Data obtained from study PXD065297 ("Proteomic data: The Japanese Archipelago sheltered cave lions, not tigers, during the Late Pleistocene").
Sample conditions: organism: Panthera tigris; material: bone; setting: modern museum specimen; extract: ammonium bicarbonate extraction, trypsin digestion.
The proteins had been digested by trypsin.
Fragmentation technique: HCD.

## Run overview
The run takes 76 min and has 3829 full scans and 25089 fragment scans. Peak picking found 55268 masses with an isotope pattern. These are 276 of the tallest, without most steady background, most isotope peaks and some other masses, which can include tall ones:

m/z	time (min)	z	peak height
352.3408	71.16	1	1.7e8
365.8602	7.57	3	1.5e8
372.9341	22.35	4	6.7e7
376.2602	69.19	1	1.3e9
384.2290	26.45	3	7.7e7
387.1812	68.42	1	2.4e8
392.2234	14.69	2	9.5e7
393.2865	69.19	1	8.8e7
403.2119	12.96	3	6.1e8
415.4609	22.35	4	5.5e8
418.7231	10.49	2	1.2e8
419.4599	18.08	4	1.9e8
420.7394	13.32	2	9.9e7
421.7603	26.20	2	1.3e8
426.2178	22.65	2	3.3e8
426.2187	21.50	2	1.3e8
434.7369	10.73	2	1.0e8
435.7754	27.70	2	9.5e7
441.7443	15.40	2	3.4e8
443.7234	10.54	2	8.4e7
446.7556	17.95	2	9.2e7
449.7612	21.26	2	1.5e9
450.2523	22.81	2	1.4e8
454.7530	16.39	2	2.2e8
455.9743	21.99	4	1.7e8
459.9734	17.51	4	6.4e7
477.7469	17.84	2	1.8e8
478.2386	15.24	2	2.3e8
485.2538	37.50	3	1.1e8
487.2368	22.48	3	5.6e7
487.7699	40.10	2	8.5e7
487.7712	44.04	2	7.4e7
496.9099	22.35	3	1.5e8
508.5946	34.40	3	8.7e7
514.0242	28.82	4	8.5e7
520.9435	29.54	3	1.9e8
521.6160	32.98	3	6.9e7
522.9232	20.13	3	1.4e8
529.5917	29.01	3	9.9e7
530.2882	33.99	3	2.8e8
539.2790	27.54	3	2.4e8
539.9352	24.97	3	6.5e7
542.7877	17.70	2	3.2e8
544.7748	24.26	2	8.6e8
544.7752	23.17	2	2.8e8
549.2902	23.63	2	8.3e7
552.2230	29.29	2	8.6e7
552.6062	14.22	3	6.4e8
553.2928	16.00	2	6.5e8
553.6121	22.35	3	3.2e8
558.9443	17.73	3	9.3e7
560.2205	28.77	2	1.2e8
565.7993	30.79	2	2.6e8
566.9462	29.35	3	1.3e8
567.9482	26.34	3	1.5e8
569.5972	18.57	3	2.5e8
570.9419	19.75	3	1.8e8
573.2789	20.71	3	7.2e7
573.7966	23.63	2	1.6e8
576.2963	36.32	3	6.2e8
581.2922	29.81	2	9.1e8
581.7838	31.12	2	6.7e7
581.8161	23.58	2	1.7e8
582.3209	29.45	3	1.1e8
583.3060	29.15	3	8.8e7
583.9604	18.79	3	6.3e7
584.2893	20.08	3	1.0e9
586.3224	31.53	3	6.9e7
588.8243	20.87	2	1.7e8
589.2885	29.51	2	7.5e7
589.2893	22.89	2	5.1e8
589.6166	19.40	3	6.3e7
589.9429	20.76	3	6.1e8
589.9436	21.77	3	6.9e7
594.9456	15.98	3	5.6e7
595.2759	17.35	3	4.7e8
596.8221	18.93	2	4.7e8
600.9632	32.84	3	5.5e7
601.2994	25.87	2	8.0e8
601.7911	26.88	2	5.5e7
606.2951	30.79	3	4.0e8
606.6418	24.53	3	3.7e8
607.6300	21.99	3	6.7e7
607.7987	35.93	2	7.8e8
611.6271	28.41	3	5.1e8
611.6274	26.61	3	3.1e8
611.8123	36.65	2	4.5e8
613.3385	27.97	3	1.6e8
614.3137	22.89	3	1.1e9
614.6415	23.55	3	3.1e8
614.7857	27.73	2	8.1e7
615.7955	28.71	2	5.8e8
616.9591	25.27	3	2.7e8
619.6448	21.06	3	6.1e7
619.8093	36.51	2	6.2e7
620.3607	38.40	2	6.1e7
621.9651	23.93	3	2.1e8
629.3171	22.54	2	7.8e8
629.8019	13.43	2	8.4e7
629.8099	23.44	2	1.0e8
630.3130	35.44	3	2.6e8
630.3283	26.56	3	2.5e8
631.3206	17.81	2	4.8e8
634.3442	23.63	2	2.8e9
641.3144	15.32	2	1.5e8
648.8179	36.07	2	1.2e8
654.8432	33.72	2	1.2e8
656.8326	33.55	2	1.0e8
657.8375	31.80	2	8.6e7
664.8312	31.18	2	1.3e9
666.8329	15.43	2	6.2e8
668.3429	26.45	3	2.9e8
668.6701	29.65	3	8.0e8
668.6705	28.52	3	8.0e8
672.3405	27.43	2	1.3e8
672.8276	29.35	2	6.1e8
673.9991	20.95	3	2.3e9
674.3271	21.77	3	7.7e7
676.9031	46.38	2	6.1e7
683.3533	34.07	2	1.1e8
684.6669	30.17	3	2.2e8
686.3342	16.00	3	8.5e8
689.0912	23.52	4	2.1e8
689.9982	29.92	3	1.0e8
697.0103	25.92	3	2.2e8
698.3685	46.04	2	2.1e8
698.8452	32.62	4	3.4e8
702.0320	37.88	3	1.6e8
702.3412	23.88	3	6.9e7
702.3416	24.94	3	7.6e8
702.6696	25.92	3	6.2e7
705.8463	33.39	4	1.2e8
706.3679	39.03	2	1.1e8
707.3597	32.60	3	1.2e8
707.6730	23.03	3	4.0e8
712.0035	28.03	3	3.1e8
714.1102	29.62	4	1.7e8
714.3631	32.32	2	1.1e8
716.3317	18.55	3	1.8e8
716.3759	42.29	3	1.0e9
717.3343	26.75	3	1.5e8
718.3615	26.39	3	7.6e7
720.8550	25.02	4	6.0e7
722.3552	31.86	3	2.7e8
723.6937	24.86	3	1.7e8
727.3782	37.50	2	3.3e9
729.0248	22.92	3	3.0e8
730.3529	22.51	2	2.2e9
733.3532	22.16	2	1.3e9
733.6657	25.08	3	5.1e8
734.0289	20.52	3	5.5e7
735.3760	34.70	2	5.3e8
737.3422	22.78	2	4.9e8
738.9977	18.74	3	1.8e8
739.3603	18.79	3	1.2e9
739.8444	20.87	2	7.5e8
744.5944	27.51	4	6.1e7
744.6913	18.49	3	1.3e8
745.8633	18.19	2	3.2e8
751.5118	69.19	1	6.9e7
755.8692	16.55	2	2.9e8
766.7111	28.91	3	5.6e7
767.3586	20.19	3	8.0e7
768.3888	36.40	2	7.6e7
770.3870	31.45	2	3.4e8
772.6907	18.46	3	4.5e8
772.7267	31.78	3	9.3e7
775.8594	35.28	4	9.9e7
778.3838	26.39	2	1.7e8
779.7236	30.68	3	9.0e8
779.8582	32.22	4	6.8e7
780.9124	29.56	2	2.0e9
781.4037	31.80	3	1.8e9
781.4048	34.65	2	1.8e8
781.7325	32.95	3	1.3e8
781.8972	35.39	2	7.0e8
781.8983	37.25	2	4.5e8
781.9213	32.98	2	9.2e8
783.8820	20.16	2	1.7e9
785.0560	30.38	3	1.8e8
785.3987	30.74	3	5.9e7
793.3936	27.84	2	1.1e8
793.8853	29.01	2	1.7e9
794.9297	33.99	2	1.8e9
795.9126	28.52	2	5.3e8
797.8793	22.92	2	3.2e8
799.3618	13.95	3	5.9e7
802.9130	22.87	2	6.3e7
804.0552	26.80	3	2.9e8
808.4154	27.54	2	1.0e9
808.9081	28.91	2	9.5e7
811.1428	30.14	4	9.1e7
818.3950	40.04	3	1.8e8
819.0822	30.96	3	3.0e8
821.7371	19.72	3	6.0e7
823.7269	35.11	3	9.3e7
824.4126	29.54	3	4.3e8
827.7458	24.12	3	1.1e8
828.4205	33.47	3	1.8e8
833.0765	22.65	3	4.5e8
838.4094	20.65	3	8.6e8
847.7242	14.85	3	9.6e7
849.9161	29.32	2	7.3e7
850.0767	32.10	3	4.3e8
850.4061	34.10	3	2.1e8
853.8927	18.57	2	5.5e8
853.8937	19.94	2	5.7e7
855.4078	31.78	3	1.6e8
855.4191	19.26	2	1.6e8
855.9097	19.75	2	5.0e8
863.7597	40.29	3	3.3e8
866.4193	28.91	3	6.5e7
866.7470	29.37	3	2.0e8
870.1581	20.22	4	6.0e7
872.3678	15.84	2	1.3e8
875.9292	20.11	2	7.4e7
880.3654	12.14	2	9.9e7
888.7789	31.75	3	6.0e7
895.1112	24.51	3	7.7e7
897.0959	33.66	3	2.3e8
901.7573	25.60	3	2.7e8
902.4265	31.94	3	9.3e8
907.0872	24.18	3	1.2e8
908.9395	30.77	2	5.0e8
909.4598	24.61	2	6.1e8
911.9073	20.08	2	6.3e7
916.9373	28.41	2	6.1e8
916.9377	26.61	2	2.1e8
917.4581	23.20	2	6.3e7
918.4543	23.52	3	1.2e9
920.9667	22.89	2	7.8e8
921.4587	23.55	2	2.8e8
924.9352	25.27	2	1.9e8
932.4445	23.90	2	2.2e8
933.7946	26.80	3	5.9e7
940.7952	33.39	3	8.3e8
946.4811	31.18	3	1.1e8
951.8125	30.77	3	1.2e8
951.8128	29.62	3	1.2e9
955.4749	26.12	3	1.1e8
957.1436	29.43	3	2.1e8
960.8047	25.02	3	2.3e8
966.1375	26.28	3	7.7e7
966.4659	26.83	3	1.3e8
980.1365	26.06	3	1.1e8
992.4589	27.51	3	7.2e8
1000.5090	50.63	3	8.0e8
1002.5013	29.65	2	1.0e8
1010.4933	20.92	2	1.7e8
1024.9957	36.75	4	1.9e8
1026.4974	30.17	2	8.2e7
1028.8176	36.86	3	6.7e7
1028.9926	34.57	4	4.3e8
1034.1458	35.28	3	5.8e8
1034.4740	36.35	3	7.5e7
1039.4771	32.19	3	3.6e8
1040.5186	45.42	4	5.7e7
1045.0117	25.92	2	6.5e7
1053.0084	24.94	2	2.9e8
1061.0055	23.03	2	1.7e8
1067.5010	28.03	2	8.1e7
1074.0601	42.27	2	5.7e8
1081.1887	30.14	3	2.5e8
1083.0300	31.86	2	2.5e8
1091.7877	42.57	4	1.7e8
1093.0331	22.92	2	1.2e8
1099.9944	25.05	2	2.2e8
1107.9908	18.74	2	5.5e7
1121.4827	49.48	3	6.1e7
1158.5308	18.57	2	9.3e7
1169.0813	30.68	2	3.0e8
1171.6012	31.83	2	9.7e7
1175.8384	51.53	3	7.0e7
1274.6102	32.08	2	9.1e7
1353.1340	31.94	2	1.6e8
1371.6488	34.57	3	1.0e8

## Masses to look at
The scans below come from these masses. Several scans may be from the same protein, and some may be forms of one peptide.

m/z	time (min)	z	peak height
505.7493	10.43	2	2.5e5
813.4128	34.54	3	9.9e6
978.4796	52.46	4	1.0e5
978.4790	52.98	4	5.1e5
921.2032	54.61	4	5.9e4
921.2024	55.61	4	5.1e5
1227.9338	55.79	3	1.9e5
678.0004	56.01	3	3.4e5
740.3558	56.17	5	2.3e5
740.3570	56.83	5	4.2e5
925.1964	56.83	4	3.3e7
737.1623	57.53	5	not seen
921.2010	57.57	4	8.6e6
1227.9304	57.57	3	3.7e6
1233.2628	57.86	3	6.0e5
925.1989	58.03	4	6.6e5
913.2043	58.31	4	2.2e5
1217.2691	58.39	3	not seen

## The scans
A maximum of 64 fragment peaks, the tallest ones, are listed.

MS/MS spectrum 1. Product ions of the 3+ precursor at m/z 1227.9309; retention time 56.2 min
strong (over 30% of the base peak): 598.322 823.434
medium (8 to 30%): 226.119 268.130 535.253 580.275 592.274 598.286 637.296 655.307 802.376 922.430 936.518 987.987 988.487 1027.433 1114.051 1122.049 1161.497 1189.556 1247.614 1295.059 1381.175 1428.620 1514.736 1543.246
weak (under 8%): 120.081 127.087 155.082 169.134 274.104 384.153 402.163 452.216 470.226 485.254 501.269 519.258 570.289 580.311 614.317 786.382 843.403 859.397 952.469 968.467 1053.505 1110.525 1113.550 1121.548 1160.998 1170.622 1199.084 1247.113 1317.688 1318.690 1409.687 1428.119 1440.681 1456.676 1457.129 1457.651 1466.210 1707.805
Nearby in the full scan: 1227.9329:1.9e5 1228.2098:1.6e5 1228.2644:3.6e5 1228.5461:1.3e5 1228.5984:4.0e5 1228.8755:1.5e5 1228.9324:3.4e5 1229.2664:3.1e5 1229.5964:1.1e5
Assignments: 120.081 immonium F | 127.087 internal GP-CO | 155.082 internal GP | 226.119 internal PQ | 268.130 internal GPP(ox) | 274.104 b3 | 384.153 b5-H2O | 402.163 b5 | 452.216 internal PPQE | 501.269 y4 | 519.258 internal PP(ox)GPPG | 535.253 internal PP(ox)GPP(ox)G | 570.289 a7 | 580.275 b7-H2O | 580.311 y5-H2O | 598.286 b7 | 598.322 y5 | 637.296 b8-H2O | 655.307 b8 | 823.434 y7 | 922.430 b11 | 936.518 y8 | 987.987 y18++ | 988.487 y18++ M+1 | 1121.548 y21++ | 1122.049 y21++ M+1 | 1170.622 y10 | 1189.556 b14 | 1247.113 y24++ | 1247.614 y24++ M+1 | 1317.688 y11 | 1318.690 y11 M+1 | 1440.681 b17 | 1707.805 b20
Putative IDs:
* TGDAGPVGPP(ox)GPP(ox)GPPGPP(ox)GPPSGGFDFSFLPQPPQEK, less likely, 15%
* TGDAGPVGPP(ox)GPP(ox)GPP(ox)GPPGPPSGGFDFSFLPQPPQEK, less likely, 15%
* anything else, more likely than not, 70%

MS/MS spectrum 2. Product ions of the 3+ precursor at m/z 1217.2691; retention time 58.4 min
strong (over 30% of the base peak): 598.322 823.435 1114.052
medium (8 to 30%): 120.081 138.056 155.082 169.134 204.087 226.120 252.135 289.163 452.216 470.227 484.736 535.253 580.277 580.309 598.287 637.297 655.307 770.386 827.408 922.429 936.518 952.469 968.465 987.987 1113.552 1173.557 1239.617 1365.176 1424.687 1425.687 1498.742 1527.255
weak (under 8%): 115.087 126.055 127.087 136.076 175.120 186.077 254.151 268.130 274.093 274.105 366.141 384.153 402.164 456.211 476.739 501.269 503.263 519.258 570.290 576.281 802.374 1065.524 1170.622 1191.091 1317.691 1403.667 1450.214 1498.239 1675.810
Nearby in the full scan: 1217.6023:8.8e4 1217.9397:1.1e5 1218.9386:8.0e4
Assignments: 120.081 immonium F | 127.087 internal GP-CO | 155.082 internal GP | 226.120 internal PQ | 252.135 internal GPP | 254.151 internal GPV | 268.130 internal GPP(ox) | 274.105 b3 | 384.153 b5-H2O | 402.164 b5 | 452.216 internal PPQE | 501.269 y4 | 503.263 internal PPGPPG | 519.258 internal PP(ox)GPPG | 570.290 a7 | 580.277 b7-H2O | 580.309 y5-H2O | 598.287 b7 | 598.322 y5 | 637.297 b8-H2O | 655.307 b8 | 823.435 y7 | 922.429 b11 | 936.518 y8 | 987.987 y18++ | 1113.552 y21++ | 1170.622 y10 | 1173.557 b14 | 1317.691 y11 | 1424.687 b17 | 1425.687 b17 M+1 | 1498.239 y30++ | 1498.742 y30++ M+1 | 1675.810 b20
Putative IDs:
* TGDAGPVGPP(ox)GPPGPPGPPGPPSGGFDFSFLPQPPQEK, less likely, 35%
* anything else, more likely than not, 65%

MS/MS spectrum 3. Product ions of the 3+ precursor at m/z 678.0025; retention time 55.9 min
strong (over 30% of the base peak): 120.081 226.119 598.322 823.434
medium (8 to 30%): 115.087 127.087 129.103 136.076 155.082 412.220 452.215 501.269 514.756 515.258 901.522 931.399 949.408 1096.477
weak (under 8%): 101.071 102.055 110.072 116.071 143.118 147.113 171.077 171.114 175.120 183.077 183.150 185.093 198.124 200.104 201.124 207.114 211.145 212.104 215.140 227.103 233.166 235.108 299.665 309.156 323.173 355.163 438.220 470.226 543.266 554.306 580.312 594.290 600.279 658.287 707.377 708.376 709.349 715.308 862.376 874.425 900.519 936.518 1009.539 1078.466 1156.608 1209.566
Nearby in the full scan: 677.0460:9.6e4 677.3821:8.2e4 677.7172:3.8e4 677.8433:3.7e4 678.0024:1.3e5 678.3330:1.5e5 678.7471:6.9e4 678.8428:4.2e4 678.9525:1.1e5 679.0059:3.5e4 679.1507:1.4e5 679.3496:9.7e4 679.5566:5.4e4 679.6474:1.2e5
Assignments: 101.071 immonium Q | 102.055 immonium E | 120.081 immonium F | 127.087 a2 | 129.103 y1-H2O | 147.113 y1 | 155.082 b2 | 183.150 internal LP-CO | 185.093 internal PS | 198.124 internal PQ-CO | 207.114 internal FS-CO | 211.145 internal LP | 226.119 internal PQ | 235.108 internal FS | 299.665 y5++ | 323.173 internal PQP | 355.163 internal PQE | 412.220 y7++ | 452.215 internal PPQE | 501.269 y4 | 580.312 y5-H2O | 594.290 y16+++ | 598.322 y5 | 600.279 b7 | 708.376 y6-H2O | 709.349 y6-NH3 | 715.308 b8 | 823.434 y7 | 862.376 b9 | 931.399 b10-H2O | 936.518 y8 | 949.408 b10 | 1078.466 b11-H2O | 1096.477 b11 | 1209.566 b12
Putative IDs:
* GPPSGGFDFSFLPQPPQEK, almost certain, 99%

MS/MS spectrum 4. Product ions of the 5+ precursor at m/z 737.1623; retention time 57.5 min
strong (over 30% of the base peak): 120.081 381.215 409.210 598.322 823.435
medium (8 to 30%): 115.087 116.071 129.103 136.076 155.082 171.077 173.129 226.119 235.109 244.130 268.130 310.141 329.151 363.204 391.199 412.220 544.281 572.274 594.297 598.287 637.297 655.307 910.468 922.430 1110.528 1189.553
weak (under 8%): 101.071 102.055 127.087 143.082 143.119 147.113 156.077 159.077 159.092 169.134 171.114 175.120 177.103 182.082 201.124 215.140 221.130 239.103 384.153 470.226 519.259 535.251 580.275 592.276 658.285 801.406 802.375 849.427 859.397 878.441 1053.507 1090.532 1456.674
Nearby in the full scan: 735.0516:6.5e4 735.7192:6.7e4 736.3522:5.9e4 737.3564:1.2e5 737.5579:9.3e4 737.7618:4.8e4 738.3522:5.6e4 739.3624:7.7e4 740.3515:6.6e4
Assignments: 101.071 immonium Q | 102.055 immonium E | 120.081 immonium F | 129.103 y1-H2O | 147.113 y1 | 159.077 b2 | 226.119 internal AGP | 268.130 internal GPP(ox) | 384.153 b5-H2O | 412.220 y7++ | 519.259 internal P(ox)PGPPG | 535.251 internal PP(ox)GPP(ox)G | 580.275 b7-H2O | 598.287 b7 | 598.322 y5 | 637.297 b8-H2O | 655.307 b8 | 823.435 y7 | 922.430 b11 | 1189.553 b14 | 1456.674 b17
Putative IDs:
* TGDAGPVGPP(ox)GPP(ox)GP(ox)PGPPGPPSGGFDFSFLPQPPQEK, less likely, 15%
* TGDAGPVGPP(ox)GP(ox)PGPP(ox)GPPGPPSGGFDFSFLPQPPQEK, less likely, 15%
* anything else, more likely than not, 70%

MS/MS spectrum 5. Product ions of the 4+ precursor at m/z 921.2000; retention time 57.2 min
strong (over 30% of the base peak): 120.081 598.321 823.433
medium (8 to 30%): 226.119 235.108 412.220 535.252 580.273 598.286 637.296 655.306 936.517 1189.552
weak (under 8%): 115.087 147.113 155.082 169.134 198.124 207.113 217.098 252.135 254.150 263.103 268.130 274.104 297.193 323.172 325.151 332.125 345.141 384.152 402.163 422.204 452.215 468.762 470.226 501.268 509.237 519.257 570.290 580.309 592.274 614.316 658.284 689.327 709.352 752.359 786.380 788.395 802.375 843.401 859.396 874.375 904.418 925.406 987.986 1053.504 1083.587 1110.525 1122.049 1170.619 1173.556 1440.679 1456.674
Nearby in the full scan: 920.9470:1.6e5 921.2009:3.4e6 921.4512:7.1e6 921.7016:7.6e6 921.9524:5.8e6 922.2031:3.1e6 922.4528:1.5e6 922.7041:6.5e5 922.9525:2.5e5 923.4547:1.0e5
Assignments: 120.081 immonium F | 147.113 y1 | 155.082 internal GP | 198.124 internal PQ-CO | 207.113 internal FS-CO | 217.098 internal FS-H2O | 226.119 internal PQ | 235.108 internal FS | 252.135 internal GPP | 254.150 internal GPV | 263.103 internal FD | 268.130 internal GPP(ox) | 274.104 b3 | 323.172 internal PQP | 325.151 internal GPP(ox)G | 345.141 b4 | 384.152 b5-H2O | 402.163 b5 | 412.220 y7++ | 422.204 internal P(ox)GPPG | 452.215 internal PPQE | 468.762 y8++ | 501.268 y4 | 509.237 internal P(ox)GPPSG | 519.257 internal PP(ox)GPPG | 535.252 internal PP(ox)GPP(ox)G | 570.290 a7 | 580.273 b7-H2O | 580.309 y5-H2O | 598.286 b7 | 598.321 y5 | 637.296 b8-H2O | 655.306 b8 | 709.352 y6-NH3 | 752.359 b9 | 823.433 y7 | 904.418 b11-H2O | 936.517 y8 | 987.986 y18++ | 1083.587 y9 | 1170.619 y10 | 1189.552 b14 | 1440.679 b17
Putative IDs:
* TGDAGPVGPP(ox)GPP(ox)GPPGPP(ox)GPPSGGFDFSFLPQPPQEK, less likely, 15%
* TGDAGPVGPP(ox)GPP(ox)GPP(ox)GPPGPPSGGFDFSFLPQPPQEK, less likely, 10%
* TGDAGPVGPP(ox)GPPGPP(ox)GPP(ox)GPPSGGFDFSFLPQPPQEK, less likely, 10%
* anything else, more likely than not, 65%

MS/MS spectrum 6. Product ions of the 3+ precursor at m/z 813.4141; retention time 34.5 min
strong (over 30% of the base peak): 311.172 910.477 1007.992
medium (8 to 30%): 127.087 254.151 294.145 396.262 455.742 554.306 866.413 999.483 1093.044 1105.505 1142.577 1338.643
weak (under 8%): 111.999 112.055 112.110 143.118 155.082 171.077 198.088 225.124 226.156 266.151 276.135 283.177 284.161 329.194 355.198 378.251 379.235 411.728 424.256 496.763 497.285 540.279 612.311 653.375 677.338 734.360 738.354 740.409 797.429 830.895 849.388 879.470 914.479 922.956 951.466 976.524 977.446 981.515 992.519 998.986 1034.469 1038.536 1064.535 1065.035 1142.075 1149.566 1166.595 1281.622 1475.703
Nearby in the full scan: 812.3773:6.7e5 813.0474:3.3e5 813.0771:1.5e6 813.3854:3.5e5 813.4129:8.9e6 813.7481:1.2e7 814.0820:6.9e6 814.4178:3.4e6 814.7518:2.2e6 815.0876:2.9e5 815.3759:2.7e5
Assignments: 127.087 a2 | 155.082 b2 | 329.194 y3 | 411.728 y8++ | 496.763 y10++ | 612.311 y6 | 879.470 y9 | 992.519 y10
Putative IDs:
* GPPGAAGSPGKDGLNGLP(ox)GPIGP(ox)P(ox)GPR, less likely, 30%
* anything else, more likely than not, 70%

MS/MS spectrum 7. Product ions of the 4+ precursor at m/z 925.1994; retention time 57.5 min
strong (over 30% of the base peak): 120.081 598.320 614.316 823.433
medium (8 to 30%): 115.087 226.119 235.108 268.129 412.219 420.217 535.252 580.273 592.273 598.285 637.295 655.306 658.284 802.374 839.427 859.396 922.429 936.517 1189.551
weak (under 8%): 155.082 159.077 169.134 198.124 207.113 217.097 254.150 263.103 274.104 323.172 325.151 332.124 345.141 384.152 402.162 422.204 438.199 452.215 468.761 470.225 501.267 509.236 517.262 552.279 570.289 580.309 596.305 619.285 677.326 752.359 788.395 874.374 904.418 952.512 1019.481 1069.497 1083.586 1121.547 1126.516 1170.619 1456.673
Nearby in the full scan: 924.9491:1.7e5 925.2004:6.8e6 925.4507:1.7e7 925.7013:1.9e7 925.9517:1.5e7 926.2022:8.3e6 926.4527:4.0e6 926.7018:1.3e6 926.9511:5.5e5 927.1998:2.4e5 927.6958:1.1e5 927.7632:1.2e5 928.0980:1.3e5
Assignments: 120.081 immonium F | 155.082 internal GP | 159.077 b2 | 198.124 internal PQ-CO | 207.113 internal FS-CO | 217.097 internal FS-H2O | 226.119 internal PQ | 235.108 internal FS | 254.150 internal GPV | 263.103 internal FD | 268.129 internal GPP(ox) | 274.104 b3 | 323.172 internal PQP | 325.151 internal GPP(ox)G | 345.141 b4 | 384.152 b5-H2O | 402.162 b5 | 412.219 y7++ | 438.199 internal P(ox)GPP(ox)G | 452.215 internal PPQE | 468.761 y8++ | 501.267 y4 | 509.236 internal P(ox)GPPSG | 535.252 internal PP(ox)GPP(ox)G | 570.289 a7 | 580.273 b7-H2O | 580.309 y5-H2O | 598.285 b7 | 598.320 y5 | 637.295 b8-H2O | 655.306 b8 | 677.326 internal PQPPQE | 752.359 b9 | 823.433 y7 | 904.418 b11-H2O | 922.429 b11 | 936.517 y8 | 1019.481 b12 | 1083.586 y9 | 1121.547 y21++ | 1170.619 y10 | 1189.551 b14 | 1456.673 b17
Putative IDs:
* TGDAGPVGPP(ox)GPP(ox)GPP(ox)GPP(ox)GPPSGGFDFSFLPQPPQEK, less likely, 30%
* anything else, more likely than not, 70%

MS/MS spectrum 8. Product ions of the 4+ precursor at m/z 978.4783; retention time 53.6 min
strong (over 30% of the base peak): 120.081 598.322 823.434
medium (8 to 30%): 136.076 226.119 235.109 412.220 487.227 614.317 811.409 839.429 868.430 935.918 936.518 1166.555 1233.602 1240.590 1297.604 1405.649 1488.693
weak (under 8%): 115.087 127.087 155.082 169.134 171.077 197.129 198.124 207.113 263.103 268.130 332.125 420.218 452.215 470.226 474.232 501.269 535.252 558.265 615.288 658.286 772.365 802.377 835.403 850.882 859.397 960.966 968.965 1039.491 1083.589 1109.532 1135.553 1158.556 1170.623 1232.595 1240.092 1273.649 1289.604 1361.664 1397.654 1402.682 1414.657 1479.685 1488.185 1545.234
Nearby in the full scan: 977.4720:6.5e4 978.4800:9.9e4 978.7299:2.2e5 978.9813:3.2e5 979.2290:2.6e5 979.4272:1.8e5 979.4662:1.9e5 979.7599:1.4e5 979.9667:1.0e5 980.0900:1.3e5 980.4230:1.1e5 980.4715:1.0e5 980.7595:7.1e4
Against scan 3, the neutral mass is about 1878.90 Da heavier. Shared peaks include that scan's y4, y5, y7, y7++ and y8.
Assignments: 120.081 immonium F | 127.087 internal GP-CO | 155.082 internal GP | 169.134 internal PV-CO | 171.077 internal P(ox)G | 197.129 internal PV | 198.124 internal PQ-CO | 207.113 internal FS-CO | 226.119 internal PQ | 235.109 internal FS | 263.103 internal FD | 268.130 internal GPP(ox) | 412.220 y7++ | 452.215 internal PPQE | 487.227 b5 | 501.269 y4 | 535.252 internal PP(ox)GPP(ox)G | 558.265 b6 | 598.322 y5 | 615.288 b7 | 811.409 b9 | 823.434 y7 | 835.403 b19++ | 868.430 b10 | 936.518 y8 | 968.965 b22++ | 1083.589 y9 | 1109.532 b25++ | 1135.553 b13 | 1166.555 b27++ | 1170.623 y10 | 1240.092 b28++ | 1240.590 b28++ M+1 | 1297.604 b29++ | 1402.682 b16 | 1405.649 b31-H2O++ | 1414.657 b31++ | 1479.685 b32-NH3++ | 1488.185 b32++ | 1488.693 b32++ M+1
Putative IDs:
* GRTGDAGPVGPP(ox)GPP(ox)GPP(ox)GPP(ox)GPPSGGFDFSFLPQPPQEK, more likely than not, 65%
* anything else, less likely, 35%

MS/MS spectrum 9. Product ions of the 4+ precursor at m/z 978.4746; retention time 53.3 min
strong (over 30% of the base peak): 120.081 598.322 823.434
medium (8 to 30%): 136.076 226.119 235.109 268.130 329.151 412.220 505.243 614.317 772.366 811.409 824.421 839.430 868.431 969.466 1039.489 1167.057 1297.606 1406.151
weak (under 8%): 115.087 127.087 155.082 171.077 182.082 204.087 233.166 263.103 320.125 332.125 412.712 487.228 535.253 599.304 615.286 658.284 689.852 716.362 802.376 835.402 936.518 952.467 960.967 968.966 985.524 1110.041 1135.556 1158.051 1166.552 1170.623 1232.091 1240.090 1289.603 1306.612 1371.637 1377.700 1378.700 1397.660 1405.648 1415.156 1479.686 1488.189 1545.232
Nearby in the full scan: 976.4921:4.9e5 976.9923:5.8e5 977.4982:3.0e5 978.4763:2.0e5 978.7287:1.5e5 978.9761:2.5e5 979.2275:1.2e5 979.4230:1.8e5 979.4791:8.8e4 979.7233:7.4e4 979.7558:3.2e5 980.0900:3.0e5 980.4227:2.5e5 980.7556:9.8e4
Assignments: 120.081 immonium F | 127.087 internal GP-CO | 155.082 internal GP | 171.077 internal P(ox)G | 226.119 internal PQ | 235.109 internal FS | 263.103 internal FD | 268.130 internal GPP(ox) | 320.125 internal GFD | 412.220 y7++ | 487.228 b5 | 535.253 internal P(ox)P(ox)GPPG | 598.322 y5 | 615.286 b7 | 811.409 b9 | 823.434 y7 | 835.402 b19++ | 868.431 b10 | 936.518 y8 | 968.966 b22++ | 969.466 b22++ M+1 | 1135.556 b13 | 1158.051 b27-NH3++ | 1166.552 b27++ | 1167.057 b27++ M+1 | 1170.623 y10 | 1240.090 b28++ | 1297.606 b29++ | 1405.648 b31-H2O++ | 1406.151 b31-NH3++ | 1479.686 b32-NH3++ | 1488.189 b32++
Putative IDs:
* GRTGDAGPVGPP(ox)GP(ox)P(ox)GPPGP(ox)PGPPSGGFDFSFLPQPPQEK, less likely, 5%
* GRTGDAGPVGPP(ox)GPP(ox)GP(ox)PGP(ox)PGPPSGGFDFSFLPQPPQEK, less likely, 5%
* GRTGDAGPVGPP(ox)GP(ox)PGP(ox)PGPP(ox)GPPSGGFDFSFLPQPPQEK, less likely, 5%
* GRTGDAGPVGPP(ox)GPPGP(ox)P(ox)GP(ox)PGPPSGGFDFSFLPQPPQEK, less likely, 5%
* anything else, more likely than not, 80%

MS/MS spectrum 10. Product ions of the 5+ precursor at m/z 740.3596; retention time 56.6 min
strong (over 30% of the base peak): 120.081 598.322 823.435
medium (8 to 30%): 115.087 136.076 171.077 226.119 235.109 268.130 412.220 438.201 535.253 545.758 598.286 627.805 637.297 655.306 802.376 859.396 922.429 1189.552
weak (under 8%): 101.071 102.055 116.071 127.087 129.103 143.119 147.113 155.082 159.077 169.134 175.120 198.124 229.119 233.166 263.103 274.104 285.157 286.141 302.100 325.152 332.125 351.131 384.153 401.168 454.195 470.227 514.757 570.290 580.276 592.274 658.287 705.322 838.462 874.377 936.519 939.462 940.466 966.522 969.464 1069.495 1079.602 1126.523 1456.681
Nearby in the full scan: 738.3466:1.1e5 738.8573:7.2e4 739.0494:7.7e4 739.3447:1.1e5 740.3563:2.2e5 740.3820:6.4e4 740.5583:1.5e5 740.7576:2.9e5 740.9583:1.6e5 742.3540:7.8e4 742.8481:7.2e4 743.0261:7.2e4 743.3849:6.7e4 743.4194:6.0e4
Assignments: 101.071 immonium Q | 102.055 immonium E | 120.081 immonium F | 127.087 internal GP-CO | 129.103 y1-H2O | 147.113 y1 | 155.082 internal GP | 159.077 b2 | 171.077 internal P(ox)G | 198.124 internal PQ-CO | 226.119 internal PQ | 235.109 internal FS | 263.103 internal FD | 268.130 internal GPP(ox) | 274.104 b3 | 325.152 internal GPP(ox)G | 384.153 b5-H2O | 412.220 y7++ | 438.201 internal P(ox)GPP(ox)G | 535.253 internal PP(ox)GPP(ox)G | 570.290 a7 | 580.276 b7-H2O | 598.286 b7 | 598.322 y5 | 637.297 b8-H2O | 655.306 b8 | 823.435 y7 | 922.429 b11 | 936.519 y8 | 939.462 y17++ | 1189.552 b14 | 1456.681 b17
Putative IDs:
* TGDAGPVGPP(ox)GPP(ox)GPP(ox)GP(ox)PGPPSGGFDFSFLPQPPQEK, less likely, 15%
* TGDAGPVGPP(ox)GPP(ox)GP(ox)PGPP(ox)GPPSGGFDFSFLPQPPQEK, less likely, 15%
* anything else, more likely than not, 70%

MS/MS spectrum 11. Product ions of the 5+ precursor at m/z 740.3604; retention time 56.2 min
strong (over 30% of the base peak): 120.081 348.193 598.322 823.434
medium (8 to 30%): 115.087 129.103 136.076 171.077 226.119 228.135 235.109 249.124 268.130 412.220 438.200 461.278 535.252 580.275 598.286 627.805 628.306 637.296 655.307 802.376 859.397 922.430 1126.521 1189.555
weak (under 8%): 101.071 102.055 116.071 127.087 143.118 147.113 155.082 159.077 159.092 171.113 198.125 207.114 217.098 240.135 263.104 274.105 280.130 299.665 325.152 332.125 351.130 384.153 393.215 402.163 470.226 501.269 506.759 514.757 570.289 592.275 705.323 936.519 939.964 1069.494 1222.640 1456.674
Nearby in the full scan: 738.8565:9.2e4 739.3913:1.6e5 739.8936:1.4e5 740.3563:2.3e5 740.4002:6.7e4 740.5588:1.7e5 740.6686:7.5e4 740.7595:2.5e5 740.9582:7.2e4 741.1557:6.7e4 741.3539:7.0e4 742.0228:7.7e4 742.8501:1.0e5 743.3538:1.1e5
Assignments: 101.071 immonium Q | 102.055 immonium E | 120.081 immonium F | 127.087 internal GP-CO | 129.103 y1-H2O | 147.113 y1 | 155.082 internal GP | 159.077 b2 | 171.077 internal P(ox)G | 198.125 internal PQ-CO | 207.114 internal FS-CO | 217.098 internal FS-H2O | 226.119 internal PQ | 235.109 internal FS | 263.104 internal FD | 268.130 internal GPP(ox) | 274.105 b3 | 299.665 y5++ | 325.152 internal GPP(ox)G | 348.193 internal SFL | 384.153 b5-H2O | 402.163 b5 | 412.220 y7++ | 438.200 internal P(ox)GPP(ox)G | 501.269 y4 | 535.252 internal PP(ox)GPP(ox)G | 570.289 a7 | 580.275 b7-H2O | 598.286 b7 | 598.322 y5 | 637.296 b8-H2O | 655.307 b8 | 823.434 y7 | 922.430 b11 | 936.519 y8 | 1189.555 b14 | 1456.674 b17
Putative IDs:
* TGDAGPVGPP(ox)GPP(ox)GP(ox)PGPP(ox)GPPSGGFDFSFLPQPPQEK, less likely, 15%
* TGDAGPVGPP(ox)GP(ox)PGPP(ox)GPP(ox)GPPSGGFDFSFLPQPPQEK, less likely, 15%
* anything else, more likely than not, 70%

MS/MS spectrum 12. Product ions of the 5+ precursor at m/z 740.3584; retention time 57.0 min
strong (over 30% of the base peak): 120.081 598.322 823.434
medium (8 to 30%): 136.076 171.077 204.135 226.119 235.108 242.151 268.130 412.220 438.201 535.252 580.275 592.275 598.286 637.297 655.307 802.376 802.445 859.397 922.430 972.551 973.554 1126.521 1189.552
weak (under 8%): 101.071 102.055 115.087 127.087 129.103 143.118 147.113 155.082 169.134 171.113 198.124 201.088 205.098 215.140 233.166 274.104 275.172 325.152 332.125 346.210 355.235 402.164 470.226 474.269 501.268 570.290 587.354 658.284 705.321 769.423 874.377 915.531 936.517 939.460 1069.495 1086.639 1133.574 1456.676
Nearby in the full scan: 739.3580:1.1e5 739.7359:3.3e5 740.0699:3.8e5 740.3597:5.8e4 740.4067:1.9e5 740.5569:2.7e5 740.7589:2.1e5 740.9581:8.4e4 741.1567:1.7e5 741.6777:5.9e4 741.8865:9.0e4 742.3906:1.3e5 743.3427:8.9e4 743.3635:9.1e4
Assignments: 101.071 immonium Q | 102.055 immonium E | 120.081 immonium F | 127.087 internal GP-CO | 129.103 y1-H2O | 147.113 y1 | 155.082 internal GP | 171.077 internal P(ox)G | 198.124 internal PQ-CO | 205.098 internal GF | 226.119 internal PQ | 235.108 internal FS | 268.130 internal GPP(ox) | 274.104 b3 | 325.152 internal GPP(ox)G | 402.164 b5 | 412.220 y7++ | 438.201 internal P(ox)GPP(ox)G | 501.268 y4 | 535.252 internal PP(ox)GPP(ox)G | 570.290 a7 | 580.275 b7-H2O | 598.286 b7 | 598.322 y5 | 637.297 b8-H2O | 655.307 b8 | 823.434 y7 | 922.430 b11 | 936.517 y8 | 939.460 y17++ | 1189.552 b14 | 1456.676 b17
Putative IDs:
* TGDAGPVGPP(ox)GPP(ox)GPP(ox)GPP(ox)GPPSGGFDFSFLPQPPQEK, less likely, 35%
* anything else, more likely than not, 65%

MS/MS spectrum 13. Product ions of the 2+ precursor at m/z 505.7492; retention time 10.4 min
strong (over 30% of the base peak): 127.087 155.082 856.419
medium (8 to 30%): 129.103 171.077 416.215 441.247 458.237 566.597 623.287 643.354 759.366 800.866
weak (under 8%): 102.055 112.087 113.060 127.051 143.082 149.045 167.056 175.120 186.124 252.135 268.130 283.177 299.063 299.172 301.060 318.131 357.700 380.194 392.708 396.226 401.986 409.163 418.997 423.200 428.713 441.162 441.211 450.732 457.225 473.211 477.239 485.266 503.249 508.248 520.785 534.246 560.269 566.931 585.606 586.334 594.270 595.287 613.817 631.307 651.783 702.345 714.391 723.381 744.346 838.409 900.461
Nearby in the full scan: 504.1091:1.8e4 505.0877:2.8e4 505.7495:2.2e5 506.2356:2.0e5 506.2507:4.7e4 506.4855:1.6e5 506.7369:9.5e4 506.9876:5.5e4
Assignments: 127.087 a2 | 143.082 internal AA | 155.082 b2 | 186.124 internal GK | 252.135 b3 | 283.177 internal PGK | 380.194 b5 | 416.215 y4 | 428.713 y10++ | 441.211 internal PGAAGS | 477.239 y11++ | 503.249 y5 | 508.248 b7 | 560.269 y6 | 595.287 b8 | 631.307 y7 | 702.345 y8 | 759.366 y9 | 838.409 y10-H2O | 856.419 y10
Putative IDs:
* GPPGAAGSPGKD, almost certain, 99%

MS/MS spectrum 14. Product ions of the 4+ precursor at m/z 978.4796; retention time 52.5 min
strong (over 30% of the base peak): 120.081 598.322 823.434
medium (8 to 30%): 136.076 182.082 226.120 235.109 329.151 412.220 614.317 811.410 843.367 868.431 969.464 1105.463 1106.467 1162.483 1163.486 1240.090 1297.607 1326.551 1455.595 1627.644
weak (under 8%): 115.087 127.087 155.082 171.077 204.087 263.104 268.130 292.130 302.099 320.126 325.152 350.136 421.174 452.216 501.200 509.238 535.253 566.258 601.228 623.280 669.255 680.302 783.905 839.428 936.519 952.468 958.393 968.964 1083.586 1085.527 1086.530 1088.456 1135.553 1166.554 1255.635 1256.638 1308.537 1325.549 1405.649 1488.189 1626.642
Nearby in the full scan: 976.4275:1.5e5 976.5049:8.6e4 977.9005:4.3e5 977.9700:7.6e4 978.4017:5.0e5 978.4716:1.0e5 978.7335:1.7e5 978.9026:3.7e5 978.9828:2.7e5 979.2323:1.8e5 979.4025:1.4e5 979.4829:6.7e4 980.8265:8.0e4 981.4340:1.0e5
Assignments: no assignments
Putative IDs: no peptide assigned

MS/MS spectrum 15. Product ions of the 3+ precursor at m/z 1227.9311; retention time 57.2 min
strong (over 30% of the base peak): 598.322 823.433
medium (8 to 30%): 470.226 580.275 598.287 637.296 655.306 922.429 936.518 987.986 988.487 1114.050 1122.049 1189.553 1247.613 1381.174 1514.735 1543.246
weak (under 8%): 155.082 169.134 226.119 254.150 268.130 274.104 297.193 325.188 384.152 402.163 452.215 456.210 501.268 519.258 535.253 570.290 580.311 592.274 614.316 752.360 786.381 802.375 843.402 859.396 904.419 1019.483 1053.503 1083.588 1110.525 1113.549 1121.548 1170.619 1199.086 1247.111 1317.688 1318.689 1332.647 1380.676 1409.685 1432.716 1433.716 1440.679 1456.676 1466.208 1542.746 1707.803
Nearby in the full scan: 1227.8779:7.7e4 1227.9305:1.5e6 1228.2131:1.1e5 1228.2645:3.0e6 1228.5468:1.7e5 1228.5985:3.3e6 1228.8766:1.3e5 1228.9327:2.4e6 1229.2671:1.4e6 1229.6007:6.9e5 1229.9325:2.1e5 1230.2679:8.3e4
Assignments: 155.082 internal GP | 226.119 internal PQ | 254.150 internal GPV | 268.130 internal GPP(ox) | 274.104 b3 | 325.188 internal AGPV | 384.152 b5-H2O | 402.163 b5 | 452.215 internal PPQE | 501.268 y4 | 519.258 internal PP(ox)GPPG | 535.253 internal PP(ox)GPP(ox)G | 570.290 a7 | 580.275 b7-H2O | 580.311 y5-H2O | 598.287 b7 | 598.322 y5 | 637.296 b8-H2O | 655.306 b8 | 752.360 b9 | 823.433 y7 | 904.419 b11-H2O | 922.429 b11 | 936.518 y8 | 987.986 y18++ | 988.487 y18++ M+1 | 1019.483 b12 | 1083.588 y9 | 1121.548 y21++ | 1122.049 y21++ M+1 | 1170.619 y10 | 1189.553 b14 | 1247.111 y24++ | 1247.613 y24++ M+1 | 1317.688 y11 | 1318.689 y11 M+1 | 1380.676 y27++ | 1381.174 y27++ M+1 | 1432.716 y12 | 1433.716 y12 M+1 | 1440.679 b17 | 1542.746 y31++ | 1707.803 b20
Putative IDs:
* TGDAGPVGPP(ox)GPP(ox)GPPGPP(ox)GPPSGGFDFSFLPQPPQEK, less likely, 20%
* TGDAGPVGPP(ox)GPP(ox)GPP(ox)GPPGPPSGGFDFSFLPQPPQEK, less likely, 20%
* anything else, about even, 60%

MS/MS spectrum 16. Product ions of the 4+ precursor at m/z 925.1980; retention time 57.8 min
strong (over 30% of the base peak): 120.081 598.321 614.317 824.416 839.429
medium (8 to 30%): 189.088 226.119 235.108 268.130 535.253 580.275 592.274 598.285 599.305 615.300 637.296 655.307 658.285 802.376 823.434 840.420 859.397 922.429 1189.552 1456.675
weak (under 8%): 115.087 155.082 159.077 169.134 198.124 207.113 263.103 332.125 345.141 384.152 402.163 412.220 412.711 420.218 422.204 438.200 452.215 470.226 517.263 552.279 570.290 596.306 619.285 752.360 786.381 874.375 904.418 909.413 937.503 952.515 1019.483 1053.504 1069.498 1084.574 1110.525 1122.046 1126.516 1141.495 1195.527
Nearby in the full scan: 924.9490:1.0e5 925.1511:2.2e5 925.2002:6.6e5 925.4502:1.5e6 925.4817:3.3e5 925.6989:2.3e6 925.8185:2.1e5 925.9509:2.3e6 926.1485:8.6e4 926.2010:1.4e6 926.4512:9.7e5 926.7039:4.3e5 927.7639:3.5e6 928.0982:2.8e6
Assignments: 120.081 immonium F | 155.082 internal GP | 159.077 b2 | 198.124 internal PQ-CO | 207.113 internal FS-CO | 226.119 internal PQ | 235.108 internal FS | 263.103 internal FD | 268.130 internal GPP(ox) | 345.141 b4 | 384.152 b5-H2O | 402.163 b5 | 420.218 y7++ | 422.204 internal P(ox)GPPG | 438.200 internal P(ox)GPP(ox)G | 517.263 y4 | 535.253 internal PP(ox)GPP(ox)G | 570.290 a7 | 580.275 b7-H2O | 596.306 y5-H2O | 598.285 b7 | 614.317 y5 | 637.296 b8-H2O | 655.307 b8 | 752.360 b9 | 839.429 y7 | 904.418 b11-H2O | 922.429 b11 | 952.515 y8 | 1019.483 b12 | 1189.552 b14 | 1456.675 b17
Putative IDs:
* TGDAGPVGPP(ox)GPP(ox)GPP(ox)GPPGPPSGGFDFSFLPQPP(ox)QEK, less likely, 30%
* anything else, more likely than not, 70%

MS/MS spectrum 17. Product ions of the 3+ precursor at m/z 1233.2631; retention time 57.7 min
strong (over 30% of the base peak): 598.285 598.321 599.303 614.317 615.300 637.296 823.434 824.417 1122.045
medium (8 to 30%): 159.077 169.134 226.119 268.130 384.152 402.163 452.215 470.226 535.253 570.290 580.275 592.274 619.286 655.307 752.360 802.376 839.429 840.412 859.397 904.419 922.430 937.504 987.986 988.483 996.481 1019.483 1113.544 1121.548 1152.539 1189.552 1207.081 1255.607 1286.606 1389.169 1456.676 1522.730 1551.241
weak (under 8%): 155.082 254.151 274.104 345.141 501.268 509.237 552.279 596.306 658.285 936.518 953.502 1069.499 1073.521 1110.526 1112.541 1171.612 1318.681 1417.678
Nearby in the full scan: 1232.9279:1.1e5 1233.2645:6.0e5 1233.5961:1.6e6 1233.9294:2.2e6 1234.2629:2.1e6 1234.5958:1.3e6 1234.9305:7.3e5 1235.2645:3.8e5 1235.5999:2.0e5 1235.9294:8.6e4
Assignments: 159.077 b2 | 226.119 internal AGP | 254.151 internal GPV | 268.130 internal GPP(ox) | 274.104 b3 | 345.141 b4 | 384.152 b5-H2O | 402.163 b5 | 452.215 internal PPQE | 501.268 y4 | 535.253 internal PP(ox)GPP(ox)G | 570.290 a7 | 580.275 b7-H2O | 598.285 b7 | 598.321 y5 | 637.296 b8-H2O | 655.307 b8 | 752.360 b9 | 823.434 y7 | 904.419 b11-H2O | 922.430 b11 | 936.518 y8 | 987.986 y18++ | 1019.483 b12 | 1112.541 y21-H2O++ | 1121.548 y21++ | 1189.552 b14 | 1286.606 b15 | 1456.676 b17
Putative IDs:
* TGDAGPVGPP(ox)GPP(ox)GPP(ox)GP(ox)PGPPSGGFDFSFLPQPPQEK, less likely, 35%
* anything else, more likely than not, 65%

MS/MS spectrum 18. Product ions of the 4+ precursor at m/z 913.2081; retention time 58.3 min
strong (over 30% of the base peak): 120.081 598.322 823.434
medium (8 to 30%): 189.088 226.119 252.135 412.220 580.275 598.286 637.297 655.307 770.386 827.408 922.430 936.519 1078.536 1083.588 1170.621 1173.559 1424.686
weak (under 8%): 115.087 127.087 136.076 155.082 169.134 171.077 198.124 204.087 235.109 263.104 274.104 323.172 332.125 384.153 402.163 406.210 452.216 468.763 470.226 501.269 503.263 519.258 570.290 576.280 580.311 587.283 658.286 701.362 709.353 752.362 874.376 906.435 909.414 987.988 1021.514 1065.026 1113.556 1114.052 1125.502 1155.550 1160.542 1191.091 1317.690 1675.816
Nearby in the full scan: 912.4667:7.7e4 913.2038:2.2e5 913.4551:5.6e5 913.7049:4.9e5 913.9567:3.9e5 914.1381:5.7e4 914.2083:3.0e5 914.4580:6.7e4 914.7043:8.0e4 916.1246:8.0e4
Assignments: 120.081 immonium F | 127.087 internal GP-CO | 155.082 internal GP | 171.077 internal P(ox)G | 198.124 internal PQ-CO | 226.119 internal PQ | 235.109 internal FS | 252.135 internal GPP | 263.104 internal FD | 274.104 b3 | 323.172 internal PQP | 384.153 b5-H2O | 402.163 b5 | 406.210 internal PGPPG | 412.220 y7++ | 452.216 internal PPQE | 468.763 y8++ | 501.269 y4 | 503.263 internal PPGPPG | 519.258 internal PPGPP(ox)G | 570.290 a7 | 580.275 b7-H2O | 580.311 y5-H2O | 598.286 b7 | 598.322 y5 | 637.297 b8-H2O | 655.307 b8 | 709.353 y6-NH3 | 752.362 b9 | 823.434 y7 | 906.435 b11 | 936.519 y8 | 987.988 y18++ | 1065.026 y20++ | 1083.588 y9 | 1113.556 y21++ | 1114.052 y21++ M+1 | 1155.550 b14-H2O | 1170.621 y10 | 1173.559 b14 | 1317.690 y11 | 1424.686 b17 | 1675.816 b20
Putative IDs:
* TGDAGPVGPPGPP(ox)GPPGPPGPPSGGFDFSFLPQPPQEK, less likely, 20%
* TGDAGPVGPP(ox)GPPGPPGPPGPPSGGFDFSFLPQPPQEK, less likely, 20%
* anything else, about even, 60%

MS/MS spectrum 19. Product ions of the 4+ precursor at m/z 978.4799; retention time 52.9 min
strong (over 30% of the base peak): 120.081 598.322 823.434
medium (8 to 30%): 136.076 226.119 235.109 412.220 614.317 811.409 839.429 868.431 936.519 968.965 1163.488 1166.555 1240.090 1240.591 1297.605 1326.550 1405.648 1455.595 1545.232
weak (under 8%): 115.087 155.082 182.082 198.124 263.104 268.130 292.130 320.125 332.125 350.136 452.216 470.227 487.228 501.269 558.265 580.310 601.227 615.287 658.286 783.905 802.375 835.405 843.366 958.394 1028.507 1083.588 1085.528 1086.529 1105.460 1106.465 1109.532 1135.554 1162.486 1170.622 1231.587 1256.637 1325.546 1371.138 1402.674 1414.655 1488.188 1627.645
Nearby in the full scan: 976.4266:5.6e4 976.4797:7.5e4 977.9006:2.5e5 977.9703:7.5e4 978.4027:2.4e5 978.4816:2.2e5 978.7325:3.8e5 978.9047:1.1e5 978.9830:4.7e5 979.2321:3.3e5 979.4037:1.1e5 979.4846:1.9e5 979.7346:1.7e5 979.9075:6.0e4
Assignments: 120.081 immonium F | 155.082 internal GP | 198.124 internal PQ-CO | 226.119 internal PQ | 235.109 internal FS | 263.104 internal FD | 268.130 internal GPP(ox) | 320.125 internal GFD | 332.125 internal DFS-H2O | 350.136 internal DFS | 412.220 y7++ | 452.216 internal PPQE | 487.228 b5 | 501.269 y4 | 558.265 b6 | 580.310 y5-H2O | 598.322 y5 | 615.287 b7 | 811.409 b9 | 823.434 y7 | 835.405 b19++ | 868.431 b10 | 936.519 y8 | 968.965 b22++ | 1083.588 y9 | 1109.532 b25++ | 1135.554 b13 | 1166.555 b27++ | 1170.622 y10 | 1240.090 b28++ | 1240.591 b28++ M+1 | 1297.605 b29++ | 1371.138 b30++ | 1402.674 b16 | 1405.648 b31-H2O++ | 1414.655 b31++ | 1488.188 b32++
Putative IDs:
* GRTGDAGPVGPP(ox)GP(ox)PGPP(ox)GPP(ox)GPPSGGFDFSFLPQPPQEK, less likely, 20%
* GRTGDAGPVGPP(ox)GPP(ox)GP(ox)PGPP(ox)GPPSGGFDFSFLPQPPQEK, less likely, 15%
* anything else, more likely than not, 65%

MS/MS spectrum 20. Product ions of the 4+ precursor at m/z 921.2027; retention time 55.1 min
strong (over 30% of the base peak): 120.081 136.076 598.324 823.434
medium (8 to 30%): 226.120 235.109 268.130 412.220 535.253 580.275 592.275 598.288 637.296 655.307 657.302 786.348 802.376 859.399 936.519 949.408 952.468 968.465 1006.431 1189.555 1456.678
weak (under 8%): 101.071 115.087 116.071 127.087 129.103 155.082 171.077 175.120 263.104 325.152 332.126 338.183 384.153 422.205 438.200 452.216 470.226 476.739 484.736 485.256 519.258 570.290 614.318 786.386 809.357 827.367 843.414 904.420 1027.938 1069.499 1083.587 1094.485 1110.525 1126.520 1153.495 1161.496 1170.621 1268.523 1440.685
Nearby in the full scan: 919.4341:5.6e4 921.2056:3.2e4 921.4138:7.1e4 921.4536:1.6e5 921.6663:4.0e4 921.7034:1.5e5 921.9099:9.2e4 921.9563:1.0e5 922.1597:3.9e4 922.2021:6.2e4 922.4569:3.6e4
Assignments: 101.071 immonium Q | 120.081 immonium F | 127.087 internal GP-CO | 129.103 y1-H2O | 155.082 internal GP | 171.077 internal GP(ox) | 226.120 internal PQ | 235.109 internal FS | 263.104 internal FD | 268.130 internal GP(ox)P | 325.152 internal GP(ox)PG | 384.153 b5-H2O | 412.220 y7++ | 422.205 internal PGPP(ox)G | 438.200 internal P(ox)GPP(ox)G | 452.216 internal PPQE | 519.258 internal PGPP(ox)GP | 535.253 internal P(ox)PGPP(ox)G | 570.290 a7 | 580.275 b7-H2O | 598.288 b7 | 598.324 y5 | 637.296 b8-H2O | 655.307 b8 | 823.434 y7 | 904.420 b11-H2O | 936.519 y8 | 1083.587 y9 | 1170.621 y10 | 1189.555 b14 | 1456.678 b17
Putative IDs:
* TGDAGPVGP(ox)PGPP(ox)GPP(ox)GPPGPPSGGFDFSFLPQPPQEK, less likely, 10%
* TGDAGPVGPP(ox)GPP(ox)GPPGP(ox)PGPPSGGFDFSFLPQPPQEK, less likely, 10%
* TGDAGPVGP(ox)PGPP(ox)GPPGPP(ox)GPPSGGFDFSFLPQPPQEK, less likely, 10%
* anything else, more likely than not, 70%

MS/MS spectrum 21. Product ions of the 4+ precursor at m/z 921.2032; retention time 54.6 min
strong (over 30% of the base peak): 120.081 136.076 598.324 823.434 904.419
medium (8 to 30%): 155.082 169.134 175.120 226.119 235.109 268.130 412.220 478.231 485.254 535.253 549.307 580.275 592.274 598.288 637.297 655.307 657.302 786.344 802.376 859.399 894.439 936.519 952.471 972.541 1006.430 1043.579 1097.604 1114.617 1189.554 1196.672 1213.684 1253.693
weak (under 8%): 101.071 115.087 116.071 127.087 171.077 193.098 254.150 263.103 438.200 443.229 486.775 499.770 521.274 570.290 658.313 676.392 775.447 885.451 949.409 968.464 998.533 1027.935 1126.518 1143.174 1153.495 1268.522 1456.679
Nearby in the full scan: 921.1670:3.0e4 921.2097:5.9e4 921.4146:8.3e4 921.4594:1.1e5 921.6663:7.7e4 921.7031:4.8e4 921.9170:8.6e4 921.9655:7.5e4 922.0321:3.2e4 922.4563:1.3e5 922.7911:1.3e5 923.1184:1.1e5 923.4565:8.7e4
Assignments: 101.071 immonium Q | 120.081 immonium F | 226.119 internal AGP | 254.150 internal GPV | 268.130 internal GPP(ox) | 412.220 y7++ | 438.200 internal P(ox)GPP(ox)G | 478.231 internal PP(ox)GPP(ox) | 521.274 internal PVGPP(ox)G | 535.253 internal PP(ox)GPP(ox)G | 570.290 a7 | 580.275 b7-H2O | 598.288 b7 | 598.324 y5 | 637.297 b8-H2O | 655.307 b8 | 823.434 y7 | 904.419 b11-H2O | 936.519 y8 | 1189.554 b14 | 1456.679 b17
Putative IDs:
* TGDAGPVGPP(ox)GPP(ox)GPP(ox)GPPGPPSGGFDFSFLPQPPQEK, less likely, 30%
* TGDAGPVGPP(ox)GPP(ox)GPPGPP(ox)GPPSGGFDFSFLPQPPQEK, less likely, 5%
* anything else, more likely than not, 65%

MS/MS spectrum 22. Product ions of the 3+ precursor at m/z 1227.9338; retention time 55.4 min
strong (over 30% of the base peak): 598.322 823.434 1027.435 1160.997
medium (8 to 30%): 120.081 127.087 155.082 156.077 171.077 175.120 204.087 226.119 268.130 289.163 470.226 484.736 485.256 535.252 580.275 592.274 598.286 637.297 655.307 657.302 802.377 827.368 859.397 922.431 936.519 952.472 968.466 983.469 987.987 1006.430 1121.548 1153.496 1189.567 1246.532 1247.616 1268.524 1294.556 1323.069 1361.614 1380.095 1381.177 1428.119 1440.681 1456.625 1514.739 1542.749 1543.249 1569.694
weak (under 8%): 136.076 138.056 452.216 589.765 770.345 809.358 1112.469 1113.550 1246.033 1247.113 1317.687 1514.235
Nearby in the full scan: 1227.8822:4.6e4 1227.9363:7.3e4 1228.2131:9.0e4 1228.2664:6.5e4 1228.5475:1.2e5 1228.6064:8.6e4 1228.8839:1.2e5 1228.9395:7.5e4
Assignments: 120.081 immonium F | 226.119 internal AGP | 268.130 internal GPP(ox) | 452.216 internal PPQE | 535.252 internal PP(ox)GPP(ox)G | 580.275 b7-H2O | 598.286 b7 | 598.322 y5 | 637.297 b8-H2O | 655.307 b8 | 823.434 y7 | 922.431 b11 | 936.519 y8 | 987.987 y18++ | 1121.548 y21++ | 1247.113 y24++ | 1247.616 y24++ M+1 | 1317.687 y11 | 1440.681 b17 | 1514.235 y30++ | 1514.739 y30++ M+1 | 1542.749 y31++ | 1543.249 y31++ M+1
Putative IDs:
* TGDAGPVGPP(ox)GPP(ox)GPPGP(ox)PGPPSGGFDFSFLPQPPQEK, less likely, 20%
* TGDAGPVGP(ox)PGPP(ox)GPPGPP(ox)GPPSGGFDFSFLPQPPQEK, less likely, 20%
* anything else, about even, 60%

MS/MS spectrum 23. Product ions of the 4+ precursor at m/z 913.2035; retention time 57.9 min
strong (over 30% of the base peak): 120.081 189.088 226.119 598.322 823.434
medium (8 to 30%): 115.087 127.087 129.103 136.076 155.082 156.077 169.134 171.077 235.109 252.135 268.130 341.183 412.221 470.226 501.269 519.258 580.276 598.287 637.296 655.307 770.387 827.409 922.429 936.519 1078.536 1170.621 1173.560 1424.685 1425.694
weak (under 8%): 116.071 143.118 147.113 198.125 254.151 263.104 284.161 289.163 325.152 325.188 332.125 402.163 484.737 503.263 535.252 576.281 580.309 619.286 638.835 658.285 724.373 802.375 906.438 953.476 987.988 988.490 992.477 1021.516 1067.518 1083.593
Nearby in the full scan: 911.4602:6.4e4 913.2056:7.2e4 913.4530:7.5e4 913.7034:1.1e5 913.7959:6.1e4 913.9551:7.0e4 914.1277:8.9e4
Assignments: 120.081 immonium F | 127.087 internal GP-CO | 129.103 y1-H2O | 147.113 y1 | 155.082 internal GP | 171.077 internal P(ox)G | 198.125 internal PQ-CO | 226.119 internal PQ | 235.109 internal FS | 252.135 internal GPP | 254.151 internal GPV | 263.104 internal FD | 268.130 internal GPP(ox) | 325.152 internal GPP(ox)G | 325.188 internal AGPV | 402.163 b5 | 412.221 y7++ | 501.269 y4 | 503.263 internal PPGPPG | 519.258 internal PP(ox)GPPG | 580.276 b7-H2O | 580.309 y5-H2O | 598.287 b7 | 598.322 y5 | 637.296 b8-H2O | 655.307 b8 | 823.434 y7 | 922.429 b11 | 936.519 y8 | 987.988 y18++ | 988.490 y18++ M+1 | 1083.593 y9 | 1170.621 y10 | 1173.560 b14 | 1424.685 b17 | 1425.694 b17 M+1
Putative IDs:
* TGDAGPVGPP(ox)GPPGPPGPPGPPSGGFDFSFLPQPPQEK, less likely, 25%
* TGDAGPVGPPGPP(ox)GPPGPPGPPSGGFDFSFLPQPPQEK, less likely, 10%
* anything else, more likely than not, 65%

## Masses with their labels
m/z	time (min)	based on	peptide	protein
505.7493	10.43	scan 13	GPPGAAGSPGKD	COL1A1
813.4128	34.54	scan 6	GPPGAAGSPGKDGLNGLP(ox)GPIGP(ox)P(ox)GPR (only a guess)	COL1A1, if the peptide is right
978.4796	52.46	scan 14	unlabelled	-
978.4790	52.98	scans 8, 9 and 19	GRTGDAGPVGPP(ox)GPP(ox)GPP(ox)GPP(ox)GPPSGGFDFSFLPQPPQEK (uncertain)	COL1A1, if the peptide is right
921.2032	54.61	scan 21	TGDAGPVGPP(ox)GPP(ox)GPP(ox)GPPGPPSGGFDFSFLPQPPQEK (only a guess)	COL1A1, if the peptide is right
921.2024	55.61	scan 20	TGDAGPVGP(ox)PGPP(ox)GPP(ox)GPPGPPSGGFDFSFLPQPPQEK (only a guess)	COL1A1, if the peptide is right
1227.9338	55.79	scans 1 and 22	TGDAGPVGPP(ox)GPP(ox)GPPGP(ox)PGPPSGGFDFSFLPQPPQEK (only a guess)	COL1A1, if the peptide is right
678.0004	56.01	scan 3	GPPSGGFDFSFLPQPPQEK	COL1A1
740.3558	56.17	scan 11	TGDAGPVGPP(ox)GPP(ox)GP(ox)PGPP(ox)GPPSGGFDFSFLPQPPQEK (only a guess)	COL1A1, if the peptide is right
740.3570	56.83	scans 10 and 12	TGDAGPVGPP(ox)GPP(ox)GPP(ox)GPP(ox)GPPSGGFDFSFLPQPPQEK (only a guess)	COL1A1, if the peptide is right
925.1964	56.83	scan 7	TGDAGPVGPP(ox)GPP(ox)GPP(ox)GPP(ox)GPPSGGFDFSFLPQPPQEK (only a guess)	COL1A1, if the peptide is right
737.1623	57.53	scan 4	TGDAGPVGPP(ox)GPP(ox)GP(ox)PGPPGPPSGGFDFSFLPQPPQEK (only a guess)	COL1A1, if the peptide is right
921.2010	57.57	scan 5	TGDAGPVGPP(ox)GPP(ox)GPPGPP(ox)GPPSGGFDFSFLPQPPQEK (only a guess)	COL1A1, if the peptide is right
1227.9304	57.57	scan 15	TGDAGPVGPP(ox)GPP(ox)GPPGPP(ox)GPPSGGFDFSFLPQPPQEK (only a guess)	COL1A1, if the peptide is right
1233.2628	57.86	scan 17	TGDAGPVGPP(ox)GPP(ox)GPP(ox)GP(ox)PGPPSGGFDFSFLPQPPQEK (only a guess)	COL1A1, if the peptide is right
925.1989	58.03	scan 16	TGDAGPVGPP(ox)GPP(ox)GPP(ox)GPPGPPSGGFDFSFLPQPP(ox)QEK (only a guess)	COL1A1, if the peptide is right
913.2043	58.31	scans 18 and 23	TGDAGPVGPP(ox)GPPGPPGPPGPPSGGFDFSFLPQPPQEK (only a guess)	COL1A1, if the peptide is right
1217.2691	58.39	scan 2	TGDAGPVGPP(ox)GPPGPPGPPGPPSGGFDFSFLPQPPQEK (only a guess)	COL1A1, if the peptide is right

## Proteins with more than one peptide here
- Scans 3 and 13: 2 peptides of Collagen type I alpha 1 chain (COL1A1, A0A8C8Y4U8, Panthera leo). These scans cover residues 1139-1150 and 1187-1205 of its 1461 residues. Scans 1, 2, 4, 5, 6, 7, 8, 9, 10, 11, 12, 15, 16, 17, 18, 19, 20, 21, 22 and 23 may belong here too.